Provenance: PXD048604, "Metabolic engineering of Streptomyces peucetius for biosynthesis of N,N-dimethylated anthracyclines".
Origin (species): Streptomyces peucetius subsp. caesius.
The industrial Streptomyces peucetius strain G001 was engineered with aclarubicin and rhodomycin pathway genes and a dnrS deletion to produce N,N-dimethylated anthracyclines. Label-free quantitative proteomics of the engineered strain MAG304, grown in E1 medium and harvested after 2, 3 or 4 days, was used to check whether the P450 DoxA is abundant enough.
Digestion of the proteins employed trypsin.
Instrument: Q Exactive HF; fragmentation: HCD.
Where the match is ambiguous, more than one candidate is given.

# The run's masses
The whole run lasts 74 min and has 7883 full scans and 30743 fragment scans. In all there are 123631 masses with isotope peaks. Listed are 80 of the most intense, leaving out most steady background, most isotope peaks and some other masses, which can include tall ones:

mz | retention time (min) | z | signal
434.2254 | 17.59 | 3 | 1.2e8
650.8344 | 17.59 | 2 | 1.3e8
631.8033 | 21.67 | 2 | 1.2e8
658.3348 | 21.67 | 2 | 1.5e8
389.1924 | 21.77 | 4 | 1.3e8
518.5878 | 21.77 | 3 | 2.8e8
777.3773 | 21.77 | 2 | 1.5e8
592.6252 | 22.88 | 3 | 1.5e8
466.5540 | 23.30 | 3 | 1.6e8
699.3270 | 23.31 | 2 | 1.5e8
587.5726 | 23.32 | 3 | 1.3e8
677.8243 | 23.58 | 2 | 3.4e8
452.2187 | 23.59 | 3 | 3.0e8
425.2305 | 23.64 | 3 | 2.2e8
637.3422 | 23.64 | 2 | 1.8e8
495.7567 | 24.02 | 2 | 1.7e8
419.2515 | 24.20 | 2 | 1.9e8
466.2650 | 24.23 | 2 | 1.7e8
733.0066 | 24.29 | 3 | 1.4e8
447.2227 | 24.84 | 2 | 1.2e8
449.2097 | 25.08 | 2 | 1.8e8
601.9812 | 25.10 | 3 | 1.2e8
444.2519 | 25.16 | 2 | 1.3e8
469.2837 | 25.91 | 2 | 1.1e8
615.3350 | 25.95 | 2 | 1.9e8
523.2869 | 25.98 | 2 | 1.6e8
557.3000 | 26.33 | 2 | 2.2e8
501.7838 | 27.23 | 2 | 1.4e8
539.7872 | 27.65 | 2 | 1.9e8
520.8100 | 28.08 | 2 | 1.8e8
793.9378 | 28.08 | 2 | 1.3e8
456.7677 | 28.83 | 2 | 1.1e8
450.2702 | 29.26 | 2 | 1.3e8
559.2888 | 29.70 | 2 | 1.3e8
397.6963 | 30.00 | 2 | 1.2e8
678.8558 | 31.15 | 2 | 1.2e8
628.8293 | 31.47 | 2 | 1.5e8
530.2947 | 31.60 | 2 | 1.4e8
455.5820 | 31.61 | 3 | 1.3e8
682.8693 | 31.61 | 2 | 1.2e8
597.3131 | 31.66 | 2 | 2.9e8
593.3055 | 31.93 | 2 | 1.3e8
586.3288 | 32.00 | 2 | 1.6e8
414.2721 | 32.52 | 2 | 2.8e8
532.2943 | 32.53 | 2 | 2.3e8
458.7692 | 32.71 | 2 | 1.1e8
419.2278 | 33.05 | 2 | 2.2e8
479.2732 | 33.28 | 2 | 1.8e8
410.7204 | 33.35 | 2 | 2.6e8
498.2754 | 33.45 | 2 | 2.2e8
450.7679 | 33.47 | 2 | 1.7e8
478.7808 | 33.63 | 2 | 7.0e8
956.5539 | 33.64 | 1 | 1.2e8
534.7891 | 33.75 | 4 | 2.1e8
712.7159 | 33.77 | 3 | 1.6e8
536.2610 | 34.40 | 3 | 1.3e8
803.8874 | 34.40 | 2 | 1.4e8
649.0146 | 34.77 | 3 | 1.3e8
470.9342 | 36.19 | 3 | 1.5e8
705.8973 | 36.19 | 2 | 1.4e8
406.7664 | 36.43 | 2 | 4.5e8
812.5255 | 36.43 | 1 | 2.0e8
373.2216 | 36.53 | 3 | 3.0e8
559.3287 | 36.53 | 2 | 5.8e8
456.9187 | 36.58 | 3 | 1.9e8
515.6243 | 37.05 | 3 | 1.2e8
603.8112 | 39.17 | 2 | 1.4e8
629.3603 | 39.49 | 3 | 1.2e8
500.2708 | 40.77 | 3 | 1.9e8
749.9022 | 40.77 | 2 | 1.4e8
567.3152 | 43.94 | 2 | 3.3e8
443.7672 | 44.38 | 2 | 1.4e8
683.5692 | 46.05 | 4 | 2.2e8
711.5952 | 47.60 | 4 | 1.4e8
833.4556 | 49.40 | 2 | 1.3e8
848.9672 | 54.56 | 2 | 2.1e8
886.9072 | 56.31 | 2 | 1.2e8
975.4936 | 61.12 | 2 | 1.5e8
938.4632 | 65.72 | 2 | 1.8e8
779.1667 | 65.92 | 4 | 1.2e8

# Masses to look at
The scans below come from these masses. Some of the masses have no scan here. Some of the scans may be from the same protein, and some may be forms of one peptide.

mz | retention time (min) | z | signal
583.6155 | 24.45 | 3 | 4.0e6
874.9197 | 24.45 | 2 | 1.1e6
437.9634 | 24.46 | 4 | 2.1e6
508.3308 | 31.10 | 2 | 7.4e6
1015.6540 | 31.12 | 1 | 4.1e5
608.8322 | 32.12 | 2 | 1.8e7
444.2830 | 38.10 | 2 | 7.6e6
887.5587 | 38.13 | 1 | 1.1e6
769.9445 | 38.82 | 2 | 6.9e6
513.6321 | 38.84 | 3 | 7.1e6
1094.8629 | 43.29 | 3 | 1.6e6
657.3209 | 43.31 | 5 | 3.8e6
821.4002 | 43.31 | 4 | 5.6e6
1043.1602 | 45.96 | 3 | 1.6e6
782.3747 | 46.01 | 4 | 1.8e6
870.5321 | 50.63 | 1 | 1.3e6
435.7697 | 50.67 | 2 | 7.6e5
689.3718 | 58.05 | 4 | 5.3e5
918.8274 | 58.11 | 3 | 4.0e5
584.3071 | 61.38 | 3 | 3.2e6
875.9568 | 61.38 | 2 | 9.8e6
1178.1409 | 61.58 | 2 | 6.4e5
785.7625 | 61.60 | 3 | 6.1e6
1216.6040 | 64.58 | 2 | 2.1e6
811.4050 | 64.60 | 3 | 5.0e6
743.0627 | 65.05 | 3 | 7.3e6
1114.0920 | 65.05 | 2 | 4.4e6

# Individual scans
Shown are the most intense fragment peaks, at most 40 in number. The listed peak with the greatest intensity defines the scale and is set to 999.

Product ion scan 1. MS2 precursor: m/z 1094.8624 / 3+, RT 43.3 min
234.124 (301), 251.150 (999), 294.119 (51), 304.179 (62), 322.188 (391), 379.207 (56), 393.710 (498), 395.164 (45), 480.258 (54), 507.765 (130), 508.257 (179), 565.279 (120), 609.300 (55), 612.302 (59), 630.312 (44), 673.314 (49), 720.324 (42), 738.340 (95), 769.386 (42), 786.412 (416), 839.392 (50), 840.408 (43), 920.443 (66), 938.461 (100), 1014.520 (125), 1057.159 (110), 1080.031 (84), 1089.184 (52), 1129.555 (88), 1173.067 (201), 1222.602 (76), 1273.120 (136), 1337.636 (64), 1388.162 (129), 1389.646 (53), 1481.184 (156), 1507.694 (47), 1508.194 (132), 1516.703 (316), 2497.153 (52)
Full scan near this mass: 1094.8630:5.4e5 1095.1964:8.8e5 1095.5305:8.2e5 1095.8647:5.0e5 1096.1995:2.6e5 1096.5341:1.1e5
Peaks accounted for: 786.412: y6; 393.710: y6^2+; 1014.520: y8 +ID; 507.765: y8^2+; 1129.555: y9 +D; 565.279: y9^2+; 673.314: y11^2+ +TD; 1080.031: y19^2+; 1173.067: y21^2+ +GE; 1222.602: y22^2+ +V; 1273.120: y23^2+ +T; 1337.636: y24^2+ +E; 1388.162: y25^2+ +T; 1481.184: y27^2+ +GE; 1516.703: y28^2+ +A; 1057.159: y29^3+ +H; 251.150: b2 +LH; 322.188: b3 +A; 379.207: b4 +G; 508.257: b5 +E; 609.300: b6 +T; 738.340: b7 +E; 839.392: b8 +T; 938.461: b9 +V; 2497.153: b24; 769.386: y6-NH3; 1507.694: y28-H2O^2+; 1508.194: y28-NH3^2+; 304.179: b3-H2O; 720.324: b7-H2O; 920.443: b9-H2O; 480.258: a5; 1089.184: precursor-NH3^3+
Candidate: LHAGETETVGESGTQIVVETDDIDHFGNRR
Match confidence: 0.90
Not ruled out: none in contention
From: DNA-directed RNA polymerase subunit beta (rpoB, A0ABY6IC83)

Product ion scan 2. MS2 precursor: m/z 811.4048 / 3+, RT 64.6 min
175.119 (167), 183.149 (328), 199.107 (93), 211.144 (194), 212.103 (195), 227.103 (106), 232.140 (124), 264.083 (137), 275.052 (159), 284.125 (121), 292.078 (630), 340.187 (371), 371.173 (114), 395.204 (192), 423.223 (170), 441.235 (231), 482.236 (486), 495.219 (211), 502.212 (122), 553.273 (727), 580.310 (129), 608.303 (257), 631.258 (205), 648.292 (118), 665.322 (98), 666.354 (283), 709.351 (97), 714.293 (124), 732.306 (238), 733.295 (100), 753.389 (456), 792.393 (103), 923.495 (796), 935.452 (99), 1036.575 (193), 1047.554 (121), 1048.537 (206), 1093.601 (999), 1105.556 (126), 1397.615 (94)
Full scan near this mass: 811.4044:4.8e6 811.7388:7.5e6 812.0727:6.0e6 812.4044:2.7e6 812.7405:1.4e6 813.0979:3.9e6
Peaks accounted for: 175.119: y1 +R; 232.140: y2 +G; 395.204: y3 +Y; 482.236: y4 +S; 553.273: y5 +A; 666.354: y6 +L; 753.389: y7 +S; 923.495: y9 +IG; 1036.575: y10 +L; 1093.601: y11 +G; 292.078: b2 +MC(cam); 502.212: b4 +PI; 631.258: b5 +E; 732.306: b6 +T; 792.393: y8-H2O; 714.293: b6-H2O; 264.083: a2; 183.149: PI-CO internal; 199.107: TP internal; 211.144: PI internal; 212.103: PN internal; 227.103: PE internal; 284.125: PEG internal; 340.187: PIE internal; 371.173: C(cam)PI internal; 441.235: PIET internal; 495.219: PEGPN internal; 608.303: PEGPNI internal
Candidate: MC(cam)PIETPEGPNIGLIGSLASYGR
Match confidence: 0.99
Not ruled out: none in contention
From: DNA-directed RNA polymerase subunit beta (rpoB, A0ABY6IC83)

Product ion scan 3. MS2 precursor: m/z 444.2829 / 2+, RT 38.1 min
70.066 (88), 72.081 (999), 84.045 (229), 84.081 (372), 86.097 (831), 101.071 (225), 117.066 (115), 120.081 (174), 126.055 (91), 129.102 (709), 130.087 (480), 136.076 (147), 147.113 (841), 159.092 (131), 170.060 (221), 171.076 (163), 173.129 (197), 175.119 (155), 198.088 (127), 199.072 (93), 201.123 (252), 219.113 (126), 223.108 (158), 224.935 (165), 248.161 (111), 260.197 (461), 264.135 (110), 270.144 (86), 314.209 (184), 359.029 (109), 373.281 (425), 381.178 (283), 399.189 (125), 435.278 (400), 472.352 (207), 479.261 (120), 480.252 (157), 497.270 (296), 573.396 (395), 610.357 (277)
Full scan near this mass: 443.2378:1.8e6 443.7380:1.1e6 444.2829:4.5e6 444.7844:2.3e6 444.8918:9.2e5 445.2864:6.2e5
Peaks accounted for: 147.113: y1 +K; 260.197: y2 +L; 373.281: y3 +L; 472.352: y4 +V; 573.396: y5 +T; 129.102: y1-H2O; 130.087: y1-NH3; 198.088: b2-H2O; 199.072: b2-NH3; 399.189: b4-NH3; 497.270: b5-H2O; 610.357: b6-H2O; 101.071: a1; 435.278: precursor-H2O^2+; 173.129: VT-CO internal; 201.123: VT internal; 314.209: TVL internal; 72.081: immonium V; 84.045: immonium Q-NH3; 84.081: immonium K-NH3; 86.097: immonium L/I
Candidate: QSVTVLLK
Match confidence: 0.99
Not ruled out: none in contention
From: DNA-directed RNA polymerase subunit beta (rpoB, A0ABY6IC83)

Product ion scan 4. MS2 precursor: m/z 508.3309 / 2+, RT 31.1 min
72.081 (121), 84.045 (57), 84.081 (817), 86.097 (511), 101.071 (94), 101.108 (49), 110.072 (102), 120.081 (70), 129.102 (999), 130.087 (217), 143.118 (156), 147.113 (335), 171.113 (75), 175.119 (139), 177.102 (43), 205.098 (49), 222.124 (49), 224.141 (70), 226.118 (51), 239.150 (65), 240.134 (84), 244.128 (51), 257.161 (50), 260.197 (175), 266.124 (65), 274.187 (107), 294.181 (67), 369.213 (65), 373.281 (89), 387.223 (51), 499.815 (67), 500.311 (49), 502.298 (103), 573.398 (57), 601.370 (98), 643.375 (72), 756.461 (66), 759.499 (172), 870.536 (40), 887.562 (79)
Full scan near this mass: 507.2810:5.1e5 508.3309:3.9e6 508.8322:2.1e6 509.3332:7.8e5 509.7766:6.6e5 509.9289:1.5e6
Against scan 3, this peptide measures about 128.10 Da heavier. Recurring here: that scan's y1, y2, y3 and y5.
Peaks accounted for: 147.113: y1 +K; 260.197: y2 +L; 373.281: y3 +L; 573.398: y5 +TV; 759.499: y7 +SV; 887.562: y8 +Q; 257.161: b2 +KQ; 643.375: b6; 756.461: b7 +L; 129.102: y1-H2O; 130.087: y1-NH3; 870.536: y8-NH3; 239.150: b2-H2O; 240.134: b2-NH3; 101.108: a1; 499.815: precursor-NH3^2+; 387.223: SVTV internal; 72.081: immonium V; 84.045: immonium Q-NH3; 84.081: immonium K-NH3; 86.097: immonium L/I; 101.071: immonium Q
Candidate: KQSVTVLLK
Match confidence: 0.99
Not ruled out: none in contention
From: DNA-directed RNA polymerase subunit beta (rpoB, A0ABY6IC83)

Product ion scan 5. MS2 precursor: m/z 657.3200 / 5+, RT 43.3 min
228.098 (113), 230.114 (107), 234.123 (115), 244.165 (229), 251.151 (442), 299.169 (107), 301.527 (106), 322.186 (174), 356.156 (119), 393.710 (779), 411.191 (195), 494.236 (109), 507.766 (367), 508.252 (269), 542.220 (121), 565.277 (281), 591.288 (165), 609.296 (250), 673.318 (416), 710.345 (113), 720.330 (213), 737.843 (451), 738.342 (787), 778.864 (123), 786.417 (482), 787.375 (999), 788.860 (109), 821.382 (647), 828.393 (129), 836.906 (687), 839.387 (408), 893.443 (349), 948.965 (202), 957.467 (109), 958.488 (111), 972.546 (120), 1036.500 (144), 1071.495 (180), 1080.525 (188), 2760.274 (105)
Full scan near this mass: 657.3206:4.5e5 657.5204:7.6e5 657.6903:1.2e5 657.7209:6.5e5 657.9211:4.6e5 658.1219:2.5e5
Same neutral mass as scan 1, at another charge and at about the same time. Shared peaks include scan 1's b6, b7, b8, y6, y6^2+, y8^2+, y9^2+ and y11^2+.
Peaks accounted for: 786.417: y6; 393.710: y6^2+; 507.766: y8^2+ +ID; 565.277: y9^2+ +D; 673.318: y11^2+ +TD; 737.843: y12^2+ +E; 787.375: y13^2+ +V; 836.906: y14^2+ +V; 893.443: y15^2+ +I; 957.467: y16^2+ +Q; 1036.500: y18^2+ +GT; 251.151: b2 +LH; 322.186: b3 +A; 508.252: b5 +GE; 609.296: b6 +T; 738.342: b7 +E; 839.387: b8 +T; 778.864: y13-NH3^2+; 828.393: y14-NH3^2+; 948.965: y16-NH3^2+; 1071.495: y19-NH3^2+; 591.288: b6-H2O; 720.330: b7-H2O; 821.382: b8-H2O; 411.191: b8-H2O^2+; 710.345: a7; 230.114: TQ internal
Candidate: LHAGETETVGESGTQIVVETDDIDHFGNRR
Match confidence: 0.99
Not ruled out: none in contention
From: DNA-directed RNA polymerase subunit beta (rpoB, A0ABY6IC83)

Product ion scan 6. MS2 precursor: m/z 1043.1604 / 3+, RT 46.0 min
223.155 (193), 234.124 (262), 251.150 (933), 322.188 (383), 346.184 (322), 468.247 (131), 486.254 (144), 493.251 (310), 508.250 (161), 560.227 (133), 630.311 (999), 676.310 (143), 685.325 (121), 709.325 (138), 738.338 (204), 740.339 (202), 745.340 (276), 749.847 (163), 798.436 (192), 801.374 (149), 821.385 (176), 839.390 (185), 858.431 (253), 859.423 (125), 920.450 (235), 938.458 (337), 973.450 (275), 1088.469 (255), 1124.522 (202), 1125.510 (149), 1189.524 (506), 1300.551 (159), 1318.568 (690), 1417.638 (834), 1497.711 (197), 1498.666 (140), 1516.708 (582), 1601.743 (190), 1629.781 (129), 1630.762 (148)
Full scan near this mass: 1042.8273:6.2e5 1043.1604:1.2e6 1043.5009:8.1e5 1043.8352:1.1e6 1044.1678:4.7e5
Peaks accounted for: 346.184: y3 +GNR; 493.251: y4 +F; 630.311: y5 +H; 745.340: y6 +D; 858.431: y7 +I; 973.450: y8 +D; 1088.469: y9 +D; 1189.524: y10 +T; 1318.568: y11 +E; 1417.638: y12 +V; 709.325: y12^2+; 1516.708: y13 +V; 1629.781: y14 +I; 251.150: b2 +LH; 322.188: b3 +A; 508.250: b5 +GE; 738.338: b7 +TE; 839.390: b8 +T; 938.458: b9 +V; 1124.522: b11 +GE; 685.325: b14^2+ +SGT; 1300.551: y11-H2O; 749.847: y13-H2O^2+; 821.385: b8-H2O; 920.450: b9-H2O; 676.310: b14-H2O^2+; 740.339: b15-H2O^2+; 223.155: a2
Candidate: LHAGETETVGESGTQIVVETDDIDHFGNR as its M+1 isotope
Match confidence: 0.65
Not ruled out: LHAGETETVGESGTQ(deam)IVVETDDIDHFGNR (confidence 0.35)
From: DNA-directed RNA polymerase subunit beta (rpoB, A0ABY6IC83)

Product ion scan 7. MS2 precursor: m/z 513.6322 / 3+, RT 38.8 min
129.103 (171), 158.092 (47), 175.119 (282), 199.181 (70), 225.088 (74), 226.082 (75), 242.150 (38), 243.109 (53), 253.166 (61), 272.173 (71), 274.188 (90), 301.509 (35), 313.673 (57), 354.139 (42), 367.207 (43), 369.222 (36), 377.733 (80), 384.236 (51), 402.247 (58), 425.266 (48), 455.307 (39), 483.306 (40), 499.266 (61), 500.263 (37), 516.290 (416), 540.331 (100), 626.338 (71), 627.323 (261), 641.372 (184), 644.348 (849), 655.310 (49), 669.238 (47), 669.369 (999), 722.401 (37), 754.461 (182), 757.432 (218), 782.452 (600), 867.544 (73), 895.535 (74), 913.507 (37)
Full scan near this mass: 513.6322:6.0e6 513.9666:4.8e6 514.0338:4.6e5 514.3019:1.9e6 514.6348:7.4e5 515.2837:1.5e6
Peaks accounted for: 175.119: y1 +R; 274.188: y2 +V; 402.247: y3 +Q; 516.290: y4 +N; 644.348: y5 +Q; 757.432: y6 +I; 384.236: b3 +LRN; 483.306: b4 +V; 540.331: b5 +G; 669.369: b6 +E; 782.452: b7 +L; 895.535: b8 +I; 158.092: y1-NH3; 499.266: y4-NH3; 627.323: y5-NH3; 253.166: b2-NH3; 367.207: b3-NH3; 455.307: a4; 641.372: a6; 754.461: a7; 867.544: a8; 242.150: IQ internal; 243.109: QN internal
Candidate: LRNVGELIQNQVR
Match confidence: 0.99
Not ruled out: none in contention
From: DNA-directed RNA polymerase subunit beta (rpoB, A0ABY6IC83)

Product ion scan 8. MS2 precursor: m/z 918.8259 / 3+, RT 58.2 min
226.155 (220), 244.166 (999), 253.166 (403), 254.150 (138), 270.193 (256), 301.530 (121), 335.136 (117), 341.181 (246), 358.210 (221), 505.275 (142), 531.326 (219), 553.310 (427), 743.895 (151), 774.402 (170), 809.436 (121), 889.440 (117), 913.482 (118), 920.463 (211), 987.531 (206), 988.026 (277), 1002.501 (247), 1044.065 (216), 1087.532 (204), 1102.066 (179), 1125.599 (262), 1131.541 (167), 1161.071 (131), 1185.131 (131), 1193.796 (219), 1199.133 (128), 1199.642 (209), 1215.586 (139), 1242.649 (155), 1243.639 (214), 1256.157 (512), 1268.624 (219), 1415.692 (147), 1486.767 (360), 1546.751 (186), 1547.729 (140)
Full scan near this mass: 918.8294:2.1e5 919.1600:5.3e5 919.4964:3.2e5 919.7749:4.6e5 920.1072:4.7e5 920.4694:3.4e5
Peaks accounted for: 244.166: y2 +PK; 358.210: y3 +N; 505.275: y4 +F; 270.193: b2 +LR; 553.310: b5 +PGE; 809.436: b15^2+; 987.531: b18^2+ +LEN; 1044.065: b19^2+ +L; 1125.599: b20^2+ +Y; 1199.133: b21^2+ +F; 1256.157: b22^2+ +N; 226.155: y2-H2O; 341.181: y3-NH3; 253.166: b2-NH3; 1486.767: b14-H2O; 743.895: b14-H2O^2+; 988.026: b18^2+ 13C; 1199.642: b21^2+ 13C
Candidate: LRPGEPPTREAAQTLLENLYFNPK
Match confidence: 0.90
Not ruled out: none in contention
From: DNA-directed RNA polymerase subunit beta (rpoB, A0ABY6IC83)
Probably co-isolated: GNYTFGLTEQVMFHEIDQDKIDR/3 at m/z 919.44, with 335.136: b3; 531.326: y4; 889.440: y7; 1268.624: y10; 1415.692: y11

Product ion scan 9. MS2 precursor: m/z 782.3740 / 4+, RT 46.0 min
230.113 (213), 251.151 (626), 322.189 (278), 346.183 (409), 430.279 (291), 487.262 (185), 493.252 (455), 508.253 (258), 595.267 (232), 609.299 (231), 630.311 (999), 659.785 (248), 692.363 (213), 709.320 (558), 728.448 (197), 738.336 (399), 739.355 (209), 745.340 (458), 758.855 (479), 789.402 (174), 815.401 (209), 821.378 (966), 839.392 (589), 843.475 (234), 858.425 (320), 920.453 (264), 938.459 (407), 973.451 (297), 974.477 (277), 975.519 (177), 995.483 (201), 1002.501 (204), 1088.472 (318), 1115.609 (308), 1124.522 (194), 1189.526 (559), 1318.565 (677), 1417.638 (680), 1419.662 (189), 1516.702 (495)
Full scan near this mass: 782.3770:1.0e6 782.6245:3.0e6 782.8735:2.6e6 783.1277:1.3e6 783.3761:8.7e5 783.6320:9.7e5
Compared with scan 5, this peptide measures about 156.10 Da lighter. Shared peaks include that scan's b2, b3, b5, b6, b7 and b8. Shifted by that mass, divided by the ion's charge: scan 5's y6 to 630.311 (y5 here), y11^2+ to 595.267 (y10^2+ here), y12^2+ to 659.785 (y11^2+ here), y13^2+ to 709.320 (y12^2+ here), y14^2+ to 758.855 (y13^2+ here).
Peaks accounted for: 346.183: y3 +GNR; 493.252: y4 +F; 630.311: y5 +H; 745.340: y6 +D; 858.425: y7 +I; 973.451: y8 +D; 1088.472: y9 +D; 1189.526: y10 +T; 595.267: y10^2+; 1318.565: y11 +E; 659.785: y11^2+; 1417.638: y12 +V; 709.320: y12^2+; 1516.702: y13 +V; 758.855: y13^2+; 815.401: y14^2+ +I; 251.151: b2 +LH; 322.189: b3 +A; 508.253: b5 +GE; 609.299: b6 +T; 738.336: b7 +E; 839.392: b8 +T; 938.459: b9 +V; 995.483: b10 +G; 1124.522: b11 +E; 1419.662: b27^2+; 821.378: b8-H2O; 920.453: b9-H2O; 230.113: TQ internal
Candidate: LHAGETETVGESGTQIVVETDDIDHFGNR
Match confidence: 0.99
Not ruled out: none in contention
From: DNA-directed RNA polymerase subunit beta (rpoB, A0ABY6IC83)

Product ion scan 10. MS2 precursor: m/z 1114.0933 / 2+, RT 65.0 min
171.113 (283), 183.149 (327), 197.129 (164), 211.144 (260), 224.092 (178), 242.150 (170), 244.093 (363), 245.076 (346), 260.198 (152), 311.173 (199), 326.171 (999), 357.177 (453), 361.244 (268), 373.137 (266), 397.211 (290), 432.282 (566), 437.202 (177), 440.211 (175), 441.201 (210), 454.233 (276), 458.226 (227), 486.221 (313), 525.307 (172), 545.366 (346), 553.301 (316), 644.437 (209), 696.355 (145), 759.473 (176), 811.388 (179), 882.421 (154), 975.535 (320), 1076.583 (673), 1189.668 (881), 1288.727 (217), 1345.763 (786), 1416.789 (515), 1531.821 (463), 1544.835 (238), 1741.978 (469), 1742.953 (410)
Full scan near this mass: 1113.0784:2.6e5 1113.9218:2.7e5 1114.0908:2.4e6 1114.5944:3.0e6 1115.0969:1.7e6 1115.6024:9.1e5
Peaks accounted for: 260.198: y2 +IK; 361.244: y3 +T; 432.282: y4 +A; 545.366: y5 +I; 644.437: y6 +V; 975.535: y9 +TDD; 1076.583: y10 +T; 1189.668: y11 +L; 1288.727: y12 +V; 1345.763: y13 +G; 1416.789: y14 +A; 1531.821: y15 +D; 1741.978: y17 +PL; 171.113: b2 +LG; 242.150: b3 +A; 357.177: b4 +D; 486.221: b5 +E; 696.355: b7 +PL; 811.388: b8 +D; 882.421: b9 +A; 458.226: a5; 183.149: PL-CO internal; 211.144: PL internal; 244.093: GAD internal; 245.076: DE internal; 326.171: PLD internal; 373.137: GADE internal; 397.211: PLDA internal; 454.233: PLDAG internal; 553.301: PLDAGV internal
Candidate: LGADEPLDAGVLTTDDVIATIK
Match confidence: 0.99
Not ruled out: none in contention
From: DNA-directed RNA polymerase subunit beta (rpoB, A0ABY6IC83)

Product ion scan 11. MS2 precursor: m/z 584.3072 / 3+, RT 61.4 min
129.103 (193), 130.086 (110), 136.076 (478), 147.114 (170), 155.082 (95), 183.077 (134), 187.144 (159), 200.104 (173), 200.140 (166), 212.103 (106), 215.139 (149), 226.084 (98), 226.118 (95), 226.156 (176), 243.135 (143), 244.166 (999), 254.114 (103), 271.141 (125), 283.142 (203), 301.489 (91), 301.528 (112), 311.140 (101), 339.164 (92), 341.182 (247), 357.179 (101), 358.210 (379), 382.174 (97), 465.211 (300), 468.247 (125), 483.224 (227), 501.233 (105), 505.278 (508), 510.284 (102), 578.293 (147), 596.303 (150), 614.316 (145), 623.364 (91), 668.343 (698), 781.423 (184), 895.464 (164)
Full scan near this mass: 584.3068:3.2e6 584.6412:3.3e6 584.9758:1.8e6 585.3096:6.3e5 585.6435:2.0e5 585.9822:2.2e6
Against scan 8, the neutral mass is about 1003.56 Da lighter. Shared peaks include scan 8's y2, y3 and y4.
Peaks accounted for: 147.114: y1 +K; 244.166: y2 +P; 358.210: y3 +N; 505.278: y4 +F; 668.343: y5 +Y; 781.423: y6 +L; 895.464: y7 +N; 501.233: b5; 614.316: b6 +L; 129.103: y1-H2O; 130.086: y1-NH3; 226.156: y2-H2O; 341.182: y3-NH3; 183.077: b2-H2O; 254.114: b3-H2O; 382.174: b4-H2O; 483.224: b5-H2O; 596.303: b6-H2O; 187.144: TL-CO internal; 200.104: AQ internal; 212.103: NP internal; 215.139: TL internal; 243.135: LE internal; 271.141: AAQ internal; 311.140: YF internal; 357.179: LEN internal; 136.076: immonium Y
Candidate: EAAQTLLENLYFNPK
Match confidence: 0.99
Not ruled out: none in contention
From: DNA-directed RNA polymerase subunit beta (rpoB, A0ABY6IC83)

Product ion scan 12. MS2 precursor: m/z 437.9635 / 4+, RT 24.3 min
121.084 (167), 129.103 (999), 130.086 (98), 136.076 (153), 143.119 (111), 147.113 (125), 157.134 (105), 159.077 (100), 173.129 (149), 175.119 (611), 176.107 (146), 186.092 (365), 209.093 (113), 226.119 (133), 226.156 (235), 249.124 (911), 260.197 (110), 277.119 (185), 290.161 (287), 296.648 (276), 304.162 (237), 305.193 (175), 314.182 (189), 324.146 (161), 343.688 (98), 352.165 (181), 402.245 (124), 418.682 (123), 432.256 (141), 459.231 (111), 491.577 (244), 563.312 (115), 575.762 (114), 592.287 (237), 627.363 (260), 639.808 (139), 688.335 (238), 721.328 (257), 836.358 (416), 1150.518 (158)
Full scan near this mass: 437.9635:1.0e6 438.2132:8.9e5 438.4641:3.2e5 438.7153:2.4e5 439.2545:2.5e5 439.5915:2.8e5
Peaks accounted for: 175.119: y1 +R; 304.162: y2 +E; 432.256: y3 +K; 592.287: y4 +C(cam); 296.648: y4^2+; 721.328: y5 +E; 836.358: y6 +D; 418.682: y6^2+; 1150.518: y9 +NSI; 575.762: y9^2+; 639.808: y10^2+ +K; 688.335: y11^2+ +P; 459.231: y11^3+; 491.577: y12^3+ +P; 277.119: b2 +FE; 352.165: y5-H2O^2+; 249.124: a2; 226.156: PK internal
Candidate: FEPPKNSIDEC(cam)KER
Match confidence: 0.99
Not ruled out: none in contention
From: DNA-directed RNA polymerase subunit beta (rpoB, A0ABY6IC83)

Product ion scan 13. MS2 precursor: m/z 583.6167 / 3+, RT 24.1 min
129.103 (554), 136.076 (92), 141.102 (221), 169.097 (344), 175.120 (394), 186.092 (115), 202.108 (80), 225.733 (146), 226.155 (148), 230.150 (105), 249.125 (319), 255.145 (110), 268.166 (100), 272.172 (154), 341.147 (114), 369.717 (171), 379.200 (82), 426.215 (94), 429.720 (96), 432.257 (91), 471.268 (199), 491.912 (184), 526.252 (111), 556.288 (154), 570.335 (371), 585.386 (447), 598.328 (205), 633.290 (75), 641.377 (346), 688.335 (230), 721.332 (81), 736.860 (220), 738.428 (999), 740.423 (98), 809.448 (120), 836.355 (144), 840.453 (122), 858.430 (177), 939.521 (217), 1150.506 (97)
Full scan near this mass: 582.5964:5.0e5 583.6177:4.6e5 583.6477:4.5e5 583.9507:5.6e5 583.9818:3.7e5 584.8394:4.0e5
Same neutral mass as scan 12, in a different charge state and at about the same time. Shared peaks include scan 12's y1, y3, y5, y6, y9 and y11^2+.
Peaks accounted for: 175.120: y1 +R; 432.257: y3 +KE; 721.332: y5 +EC(cam); 836.355: y6 +D; 1150.506: y9 +NSI; 688.335: y11^2+ +PK; 736.860: y12^2+ +P; 249.125: a2
Candidate: FEPPKNSIDEC(cam)KER
Match confidence: 0.99
Not ruled out: none in contention
From: DNA-directed RNA polymerase subunit beta (rpoB, A0ABY6IC83)

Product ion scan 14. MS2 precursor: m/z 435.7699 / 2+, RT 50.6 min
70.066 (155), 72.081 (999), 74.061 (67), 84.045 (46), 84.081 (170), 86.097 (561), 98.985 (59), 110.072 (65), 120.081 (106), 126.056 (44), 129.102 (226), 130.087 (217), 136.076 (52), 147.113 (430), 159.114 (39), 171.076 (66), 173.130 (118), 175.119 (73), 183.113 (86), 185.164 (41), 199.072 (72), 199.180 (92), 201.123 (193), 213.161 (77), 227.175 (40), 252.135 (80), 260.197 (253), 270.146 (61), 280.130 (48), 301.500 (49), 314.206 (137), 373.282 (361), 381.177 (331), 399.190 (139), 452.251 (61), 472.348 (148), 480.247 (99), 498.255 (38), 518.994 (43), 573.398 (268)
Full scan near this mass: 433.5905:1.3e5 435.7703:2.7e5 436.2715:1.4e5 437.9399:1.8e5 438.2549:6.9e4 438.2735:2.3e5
Compared with scan 3, this peptide measures about 17.03 Da lighter. Recurring here: scan 3's y1, y2, y3, y4 and y5.
Peaks accounted for: 147.113: y1 +K; 260.197: y2 +L; 373.282: y3 +L; 472.348: y4 +V; 573.398: y5 +T; 199.072: b2 +(pyro)-QS; 399.190: b4 +VT; 498.255: b5 +V; 129.102: y1-H2O; 130.087: y1-NH3; 280.130: b3-H2O; 381.177: b4-H2O; 480.247: b5-H2O; 84.045: a1; 171.076: a2; 270.146: a3; 173.130: VT-CO internal; 183.113: VT-H2O internal; 185.164: VL-CO internal; 199.180: LL-CO internal; 201.123: VT internal; 213.161: VL internal; 227.175: LL internal; 314.206: TVL internal; 72.081: immonium V; 74.061: immonium T; 84.081: immonium K-NH3; 86.097: immonium L/I
Candidate: (pyro)-QSVTVLLK
Match confidence: 0.99
Not ruled out: none in contention
From: DNA-directed RNA polymerase subunit beta (rpoB, A0ABY6IC83)

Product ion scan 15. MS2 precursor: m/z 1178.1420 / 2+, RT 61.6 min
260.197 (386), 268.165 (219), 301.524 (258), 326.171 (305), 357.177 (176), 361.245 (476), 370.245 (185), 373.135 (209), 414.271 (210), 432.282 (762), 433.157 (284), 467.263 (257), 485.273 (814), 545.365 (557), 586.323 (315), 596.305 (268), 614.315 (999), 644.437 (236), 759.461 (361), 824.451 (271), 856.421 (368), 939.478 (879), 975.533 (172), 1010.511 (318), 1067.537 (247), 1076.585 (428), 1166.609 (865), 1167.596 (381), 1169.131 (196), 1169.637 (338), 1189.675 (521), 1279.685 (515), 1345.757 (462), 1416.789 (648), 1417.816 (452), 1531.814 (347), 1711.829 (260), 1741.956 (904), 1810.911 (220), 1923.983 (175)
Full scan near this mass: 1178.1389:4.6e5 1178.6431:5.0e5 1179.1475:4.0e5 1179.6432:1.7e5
Against scan 10, this peptide measures about 128.10 Da heavier. Shared peaks include that scan's y6, y9, y10, y11, y13, y14, y15 and y17. Moved by the same mass: scan 10's b3 to 370.245 (b4 here), b4 to 485.273 (b5 here), b5 to 614.315 (b6 here), b7 to 824.451 (b8 here), b8 to 939.478 (b9 here).
Peaks accounted for: 260.197: y2 +IK; 361.245: y3 +T; 432.282: y4 +A; 545.365: y5 +I; 644.437: y6 +V; 759.461: y7 +D; 975.533: y9 +TD; 1076.585: y10 +T; 1189.675: y11 +L; 1345.757: y13 +GV; 1416.789: y14 +A; 1531.814: y15 +D; 1741.956: y17 +PL; 370.245: b4; 485.273: b5 +D; 614.315: b6 +E; 824.451: b8 +PL; 939.478: b9 +D; 1010.511: b10 +A; 1067.537: b11 +G; 1166.609: b12 +V; 1279.685: b13 +L; 1711.829: b17; 856.421: b17^2+; 1810.911: b18 +V; 1923.983: b19 +I; 414.271: y4-H2O; 467.263: b5-H2O; 596.305: b6-H2O; 586.323: a6; 1169.131: precursor-H2O^2+; 326.171: PLD internal; 357.177: LGAD internal; 373.135: GADE internal; 433.157: TTDD internal; 1169.637: precursor-H2O^2+ 13C
Candidate: KLGADEPLDAGVLTTDDVIATIK
Match confidence: 0.99
Not ruled out: none in contention
From: DNA-directed RNA polymerase subunit beta (rpoB, A0ABY6IC83)

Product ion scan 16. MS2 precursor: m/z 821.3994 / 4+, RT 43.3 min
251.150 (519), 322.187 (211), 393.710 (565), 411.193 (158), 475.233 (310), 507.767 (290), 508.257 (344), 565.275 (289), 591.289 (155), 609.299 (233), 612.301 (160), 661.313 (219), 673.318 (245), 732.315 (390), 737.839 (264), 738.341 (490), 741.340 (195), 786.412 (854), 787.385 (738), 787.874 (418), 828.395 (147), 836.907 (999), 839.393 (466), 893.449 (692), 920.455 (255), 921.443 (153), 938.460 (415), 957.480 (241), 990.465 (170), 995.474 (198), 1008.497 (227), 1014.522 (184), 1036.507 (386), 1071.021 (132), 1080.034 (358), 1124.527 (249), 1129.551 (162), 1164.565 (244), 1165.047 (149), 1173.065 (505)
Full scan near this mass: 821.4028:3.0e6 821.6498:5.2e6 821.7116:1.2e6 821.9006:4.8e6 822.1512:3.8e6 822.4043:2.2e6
Same neutral mass as scan 1, in a different charge state and at about the same time. Recurring here: that scan's y6^2+, y8, y8^2+, y9, y9^2+, y11^2+, y19^2+ and y21^2+.
Peaks accounted for: 786.412: y6; 393.710: y6^2+; 1014.522: y8 +ID; 507.767: y8^2+; 1129.551: y9 +D; 565.275: y9^2+; 673.318: y11^2+ +TD; 737.839: y12^2+ +E; 836.907: y14^2+ +VV; 893.449: y15^2+ +I; 957.480: y16^2+ +Q; 1036.507: y18^2+ +GT; 1080.034: y19^2+ +S; 1173.065: y21^2+ +GE; 251.150: b2 +LH; 322.187: b3 +A; 508.257: b5 +GE; 609.299: b6 +T; 738.341: b7 +E; 839.393: b8 +T; 938.460: b9 +V; 995.474: b10 +G; 1124.527: b11 +E; 828.395: y14-NH3^2+; 1071.021: y19-H2O^2+; 591.289: b6-H2O; 411.193: b8-H2O^2+; 920.455: b9-H2O
Candidate: LHAGETETVGESGTQIVVETDDIDHFGNRR
Match confidence: 0.99
Not ruled out: none in contention
From: DNA-directed RNA polymerase subunit beta (rpoB, A0ABY6IC83)

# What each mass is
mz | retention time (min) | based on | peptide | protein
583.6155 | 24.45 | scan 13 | FEPPKNSIDEC(cam)KER | rpoB
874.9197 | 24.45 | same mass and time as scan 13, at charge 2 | FEPPKNSIDEC(cam)KER | rpoB
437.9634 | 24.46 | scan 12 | FEPPKNSIDEC(cam)KER | rpoB
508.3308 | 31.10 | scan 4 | KQSVTVLLK | rpoB
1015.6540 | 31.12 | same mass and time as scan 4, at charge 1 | KQSVTVLLK | rpoB
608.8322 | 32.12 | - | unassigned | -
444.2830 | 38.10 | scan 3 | QSVTVLLK | rpoB
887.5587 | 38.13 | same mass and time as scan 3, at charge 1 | QSVTVLLK | rpoB
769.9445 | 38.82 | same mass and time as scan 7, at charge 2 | LRNVGELIQNQVR | rpoB
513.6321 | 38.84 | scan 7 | LRNVGELIQNQVR | rpoB
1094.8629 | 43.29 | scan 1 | LHAGETETVGESGTQIVVETDDIDHFGNRR | rpoB
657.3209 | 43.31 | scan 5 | LHAGETETVGESGTQIVVETDDIDHFGNRR | rpoB
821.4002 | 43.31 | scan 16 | LHAGETETVGESGTQIVVETDDIDHFGNRR | rpoB
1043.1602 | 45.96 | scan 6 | LHAGETETVGESGTQIVVETDDIDHFGNR as its M+1 isotope (uncertain) | rpoB
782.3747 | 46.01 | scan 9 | LHAGETETVGESGTQIVVETDDIDHFGNR | rpoB
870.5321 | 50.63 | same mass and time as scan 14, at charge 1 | (pyro)-QSVTVLLK | rpoB
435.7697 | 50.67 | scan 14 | (pyro)-QSVTVLLK | rpoB
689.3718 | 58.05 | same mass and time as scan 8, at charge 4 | LRPGEPPTREAAQTLLENLYFNPK | rpoB
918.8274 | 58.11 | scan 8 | LRPGEPPTREAAQTLLENLYFNPK | rpoB
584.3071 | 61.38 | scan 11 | EAAQTLLENLYFNPK | rpoB
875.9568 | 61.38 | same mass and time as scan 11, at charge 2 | EAAQTLLENLYFNPK | rpoB
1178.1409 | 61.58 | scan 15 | KLGADEPLDAGVLTTDDVIATIK | rpoB
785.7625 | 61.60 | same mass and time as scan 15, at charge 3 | KLGADEPLDAGVLTTDDVIATIK | rpoB
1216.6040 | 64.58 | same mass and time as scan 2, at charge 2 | MC(cam)PIETPEGPNIGLIGSLASYGR | rpoB
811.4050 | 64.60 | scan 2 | MC(cam)PIETPEGPNIGLIGSLASYGR | rpoB
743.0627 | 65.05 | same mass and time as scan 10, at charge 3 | LGADEPLDAGVLTTDDVIATIK | rpoB
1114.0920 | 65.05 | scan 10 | LGADEPLDAGVLTTDDVIATIK | rpoB

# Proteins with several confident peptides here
- Scans 1, 2, 3, 4, 5, 6, 7, 8, 9, 10, 11, 12, 13, 14, 15 and 16: 11 peptides of DNA-directed RNA polymerase subunit beta (rpoB, A0ABY6IC83). These scans cover residues 100-113, 219-227, 269-292, 307-329, 334-376 and 469-491 of its 1160 residues.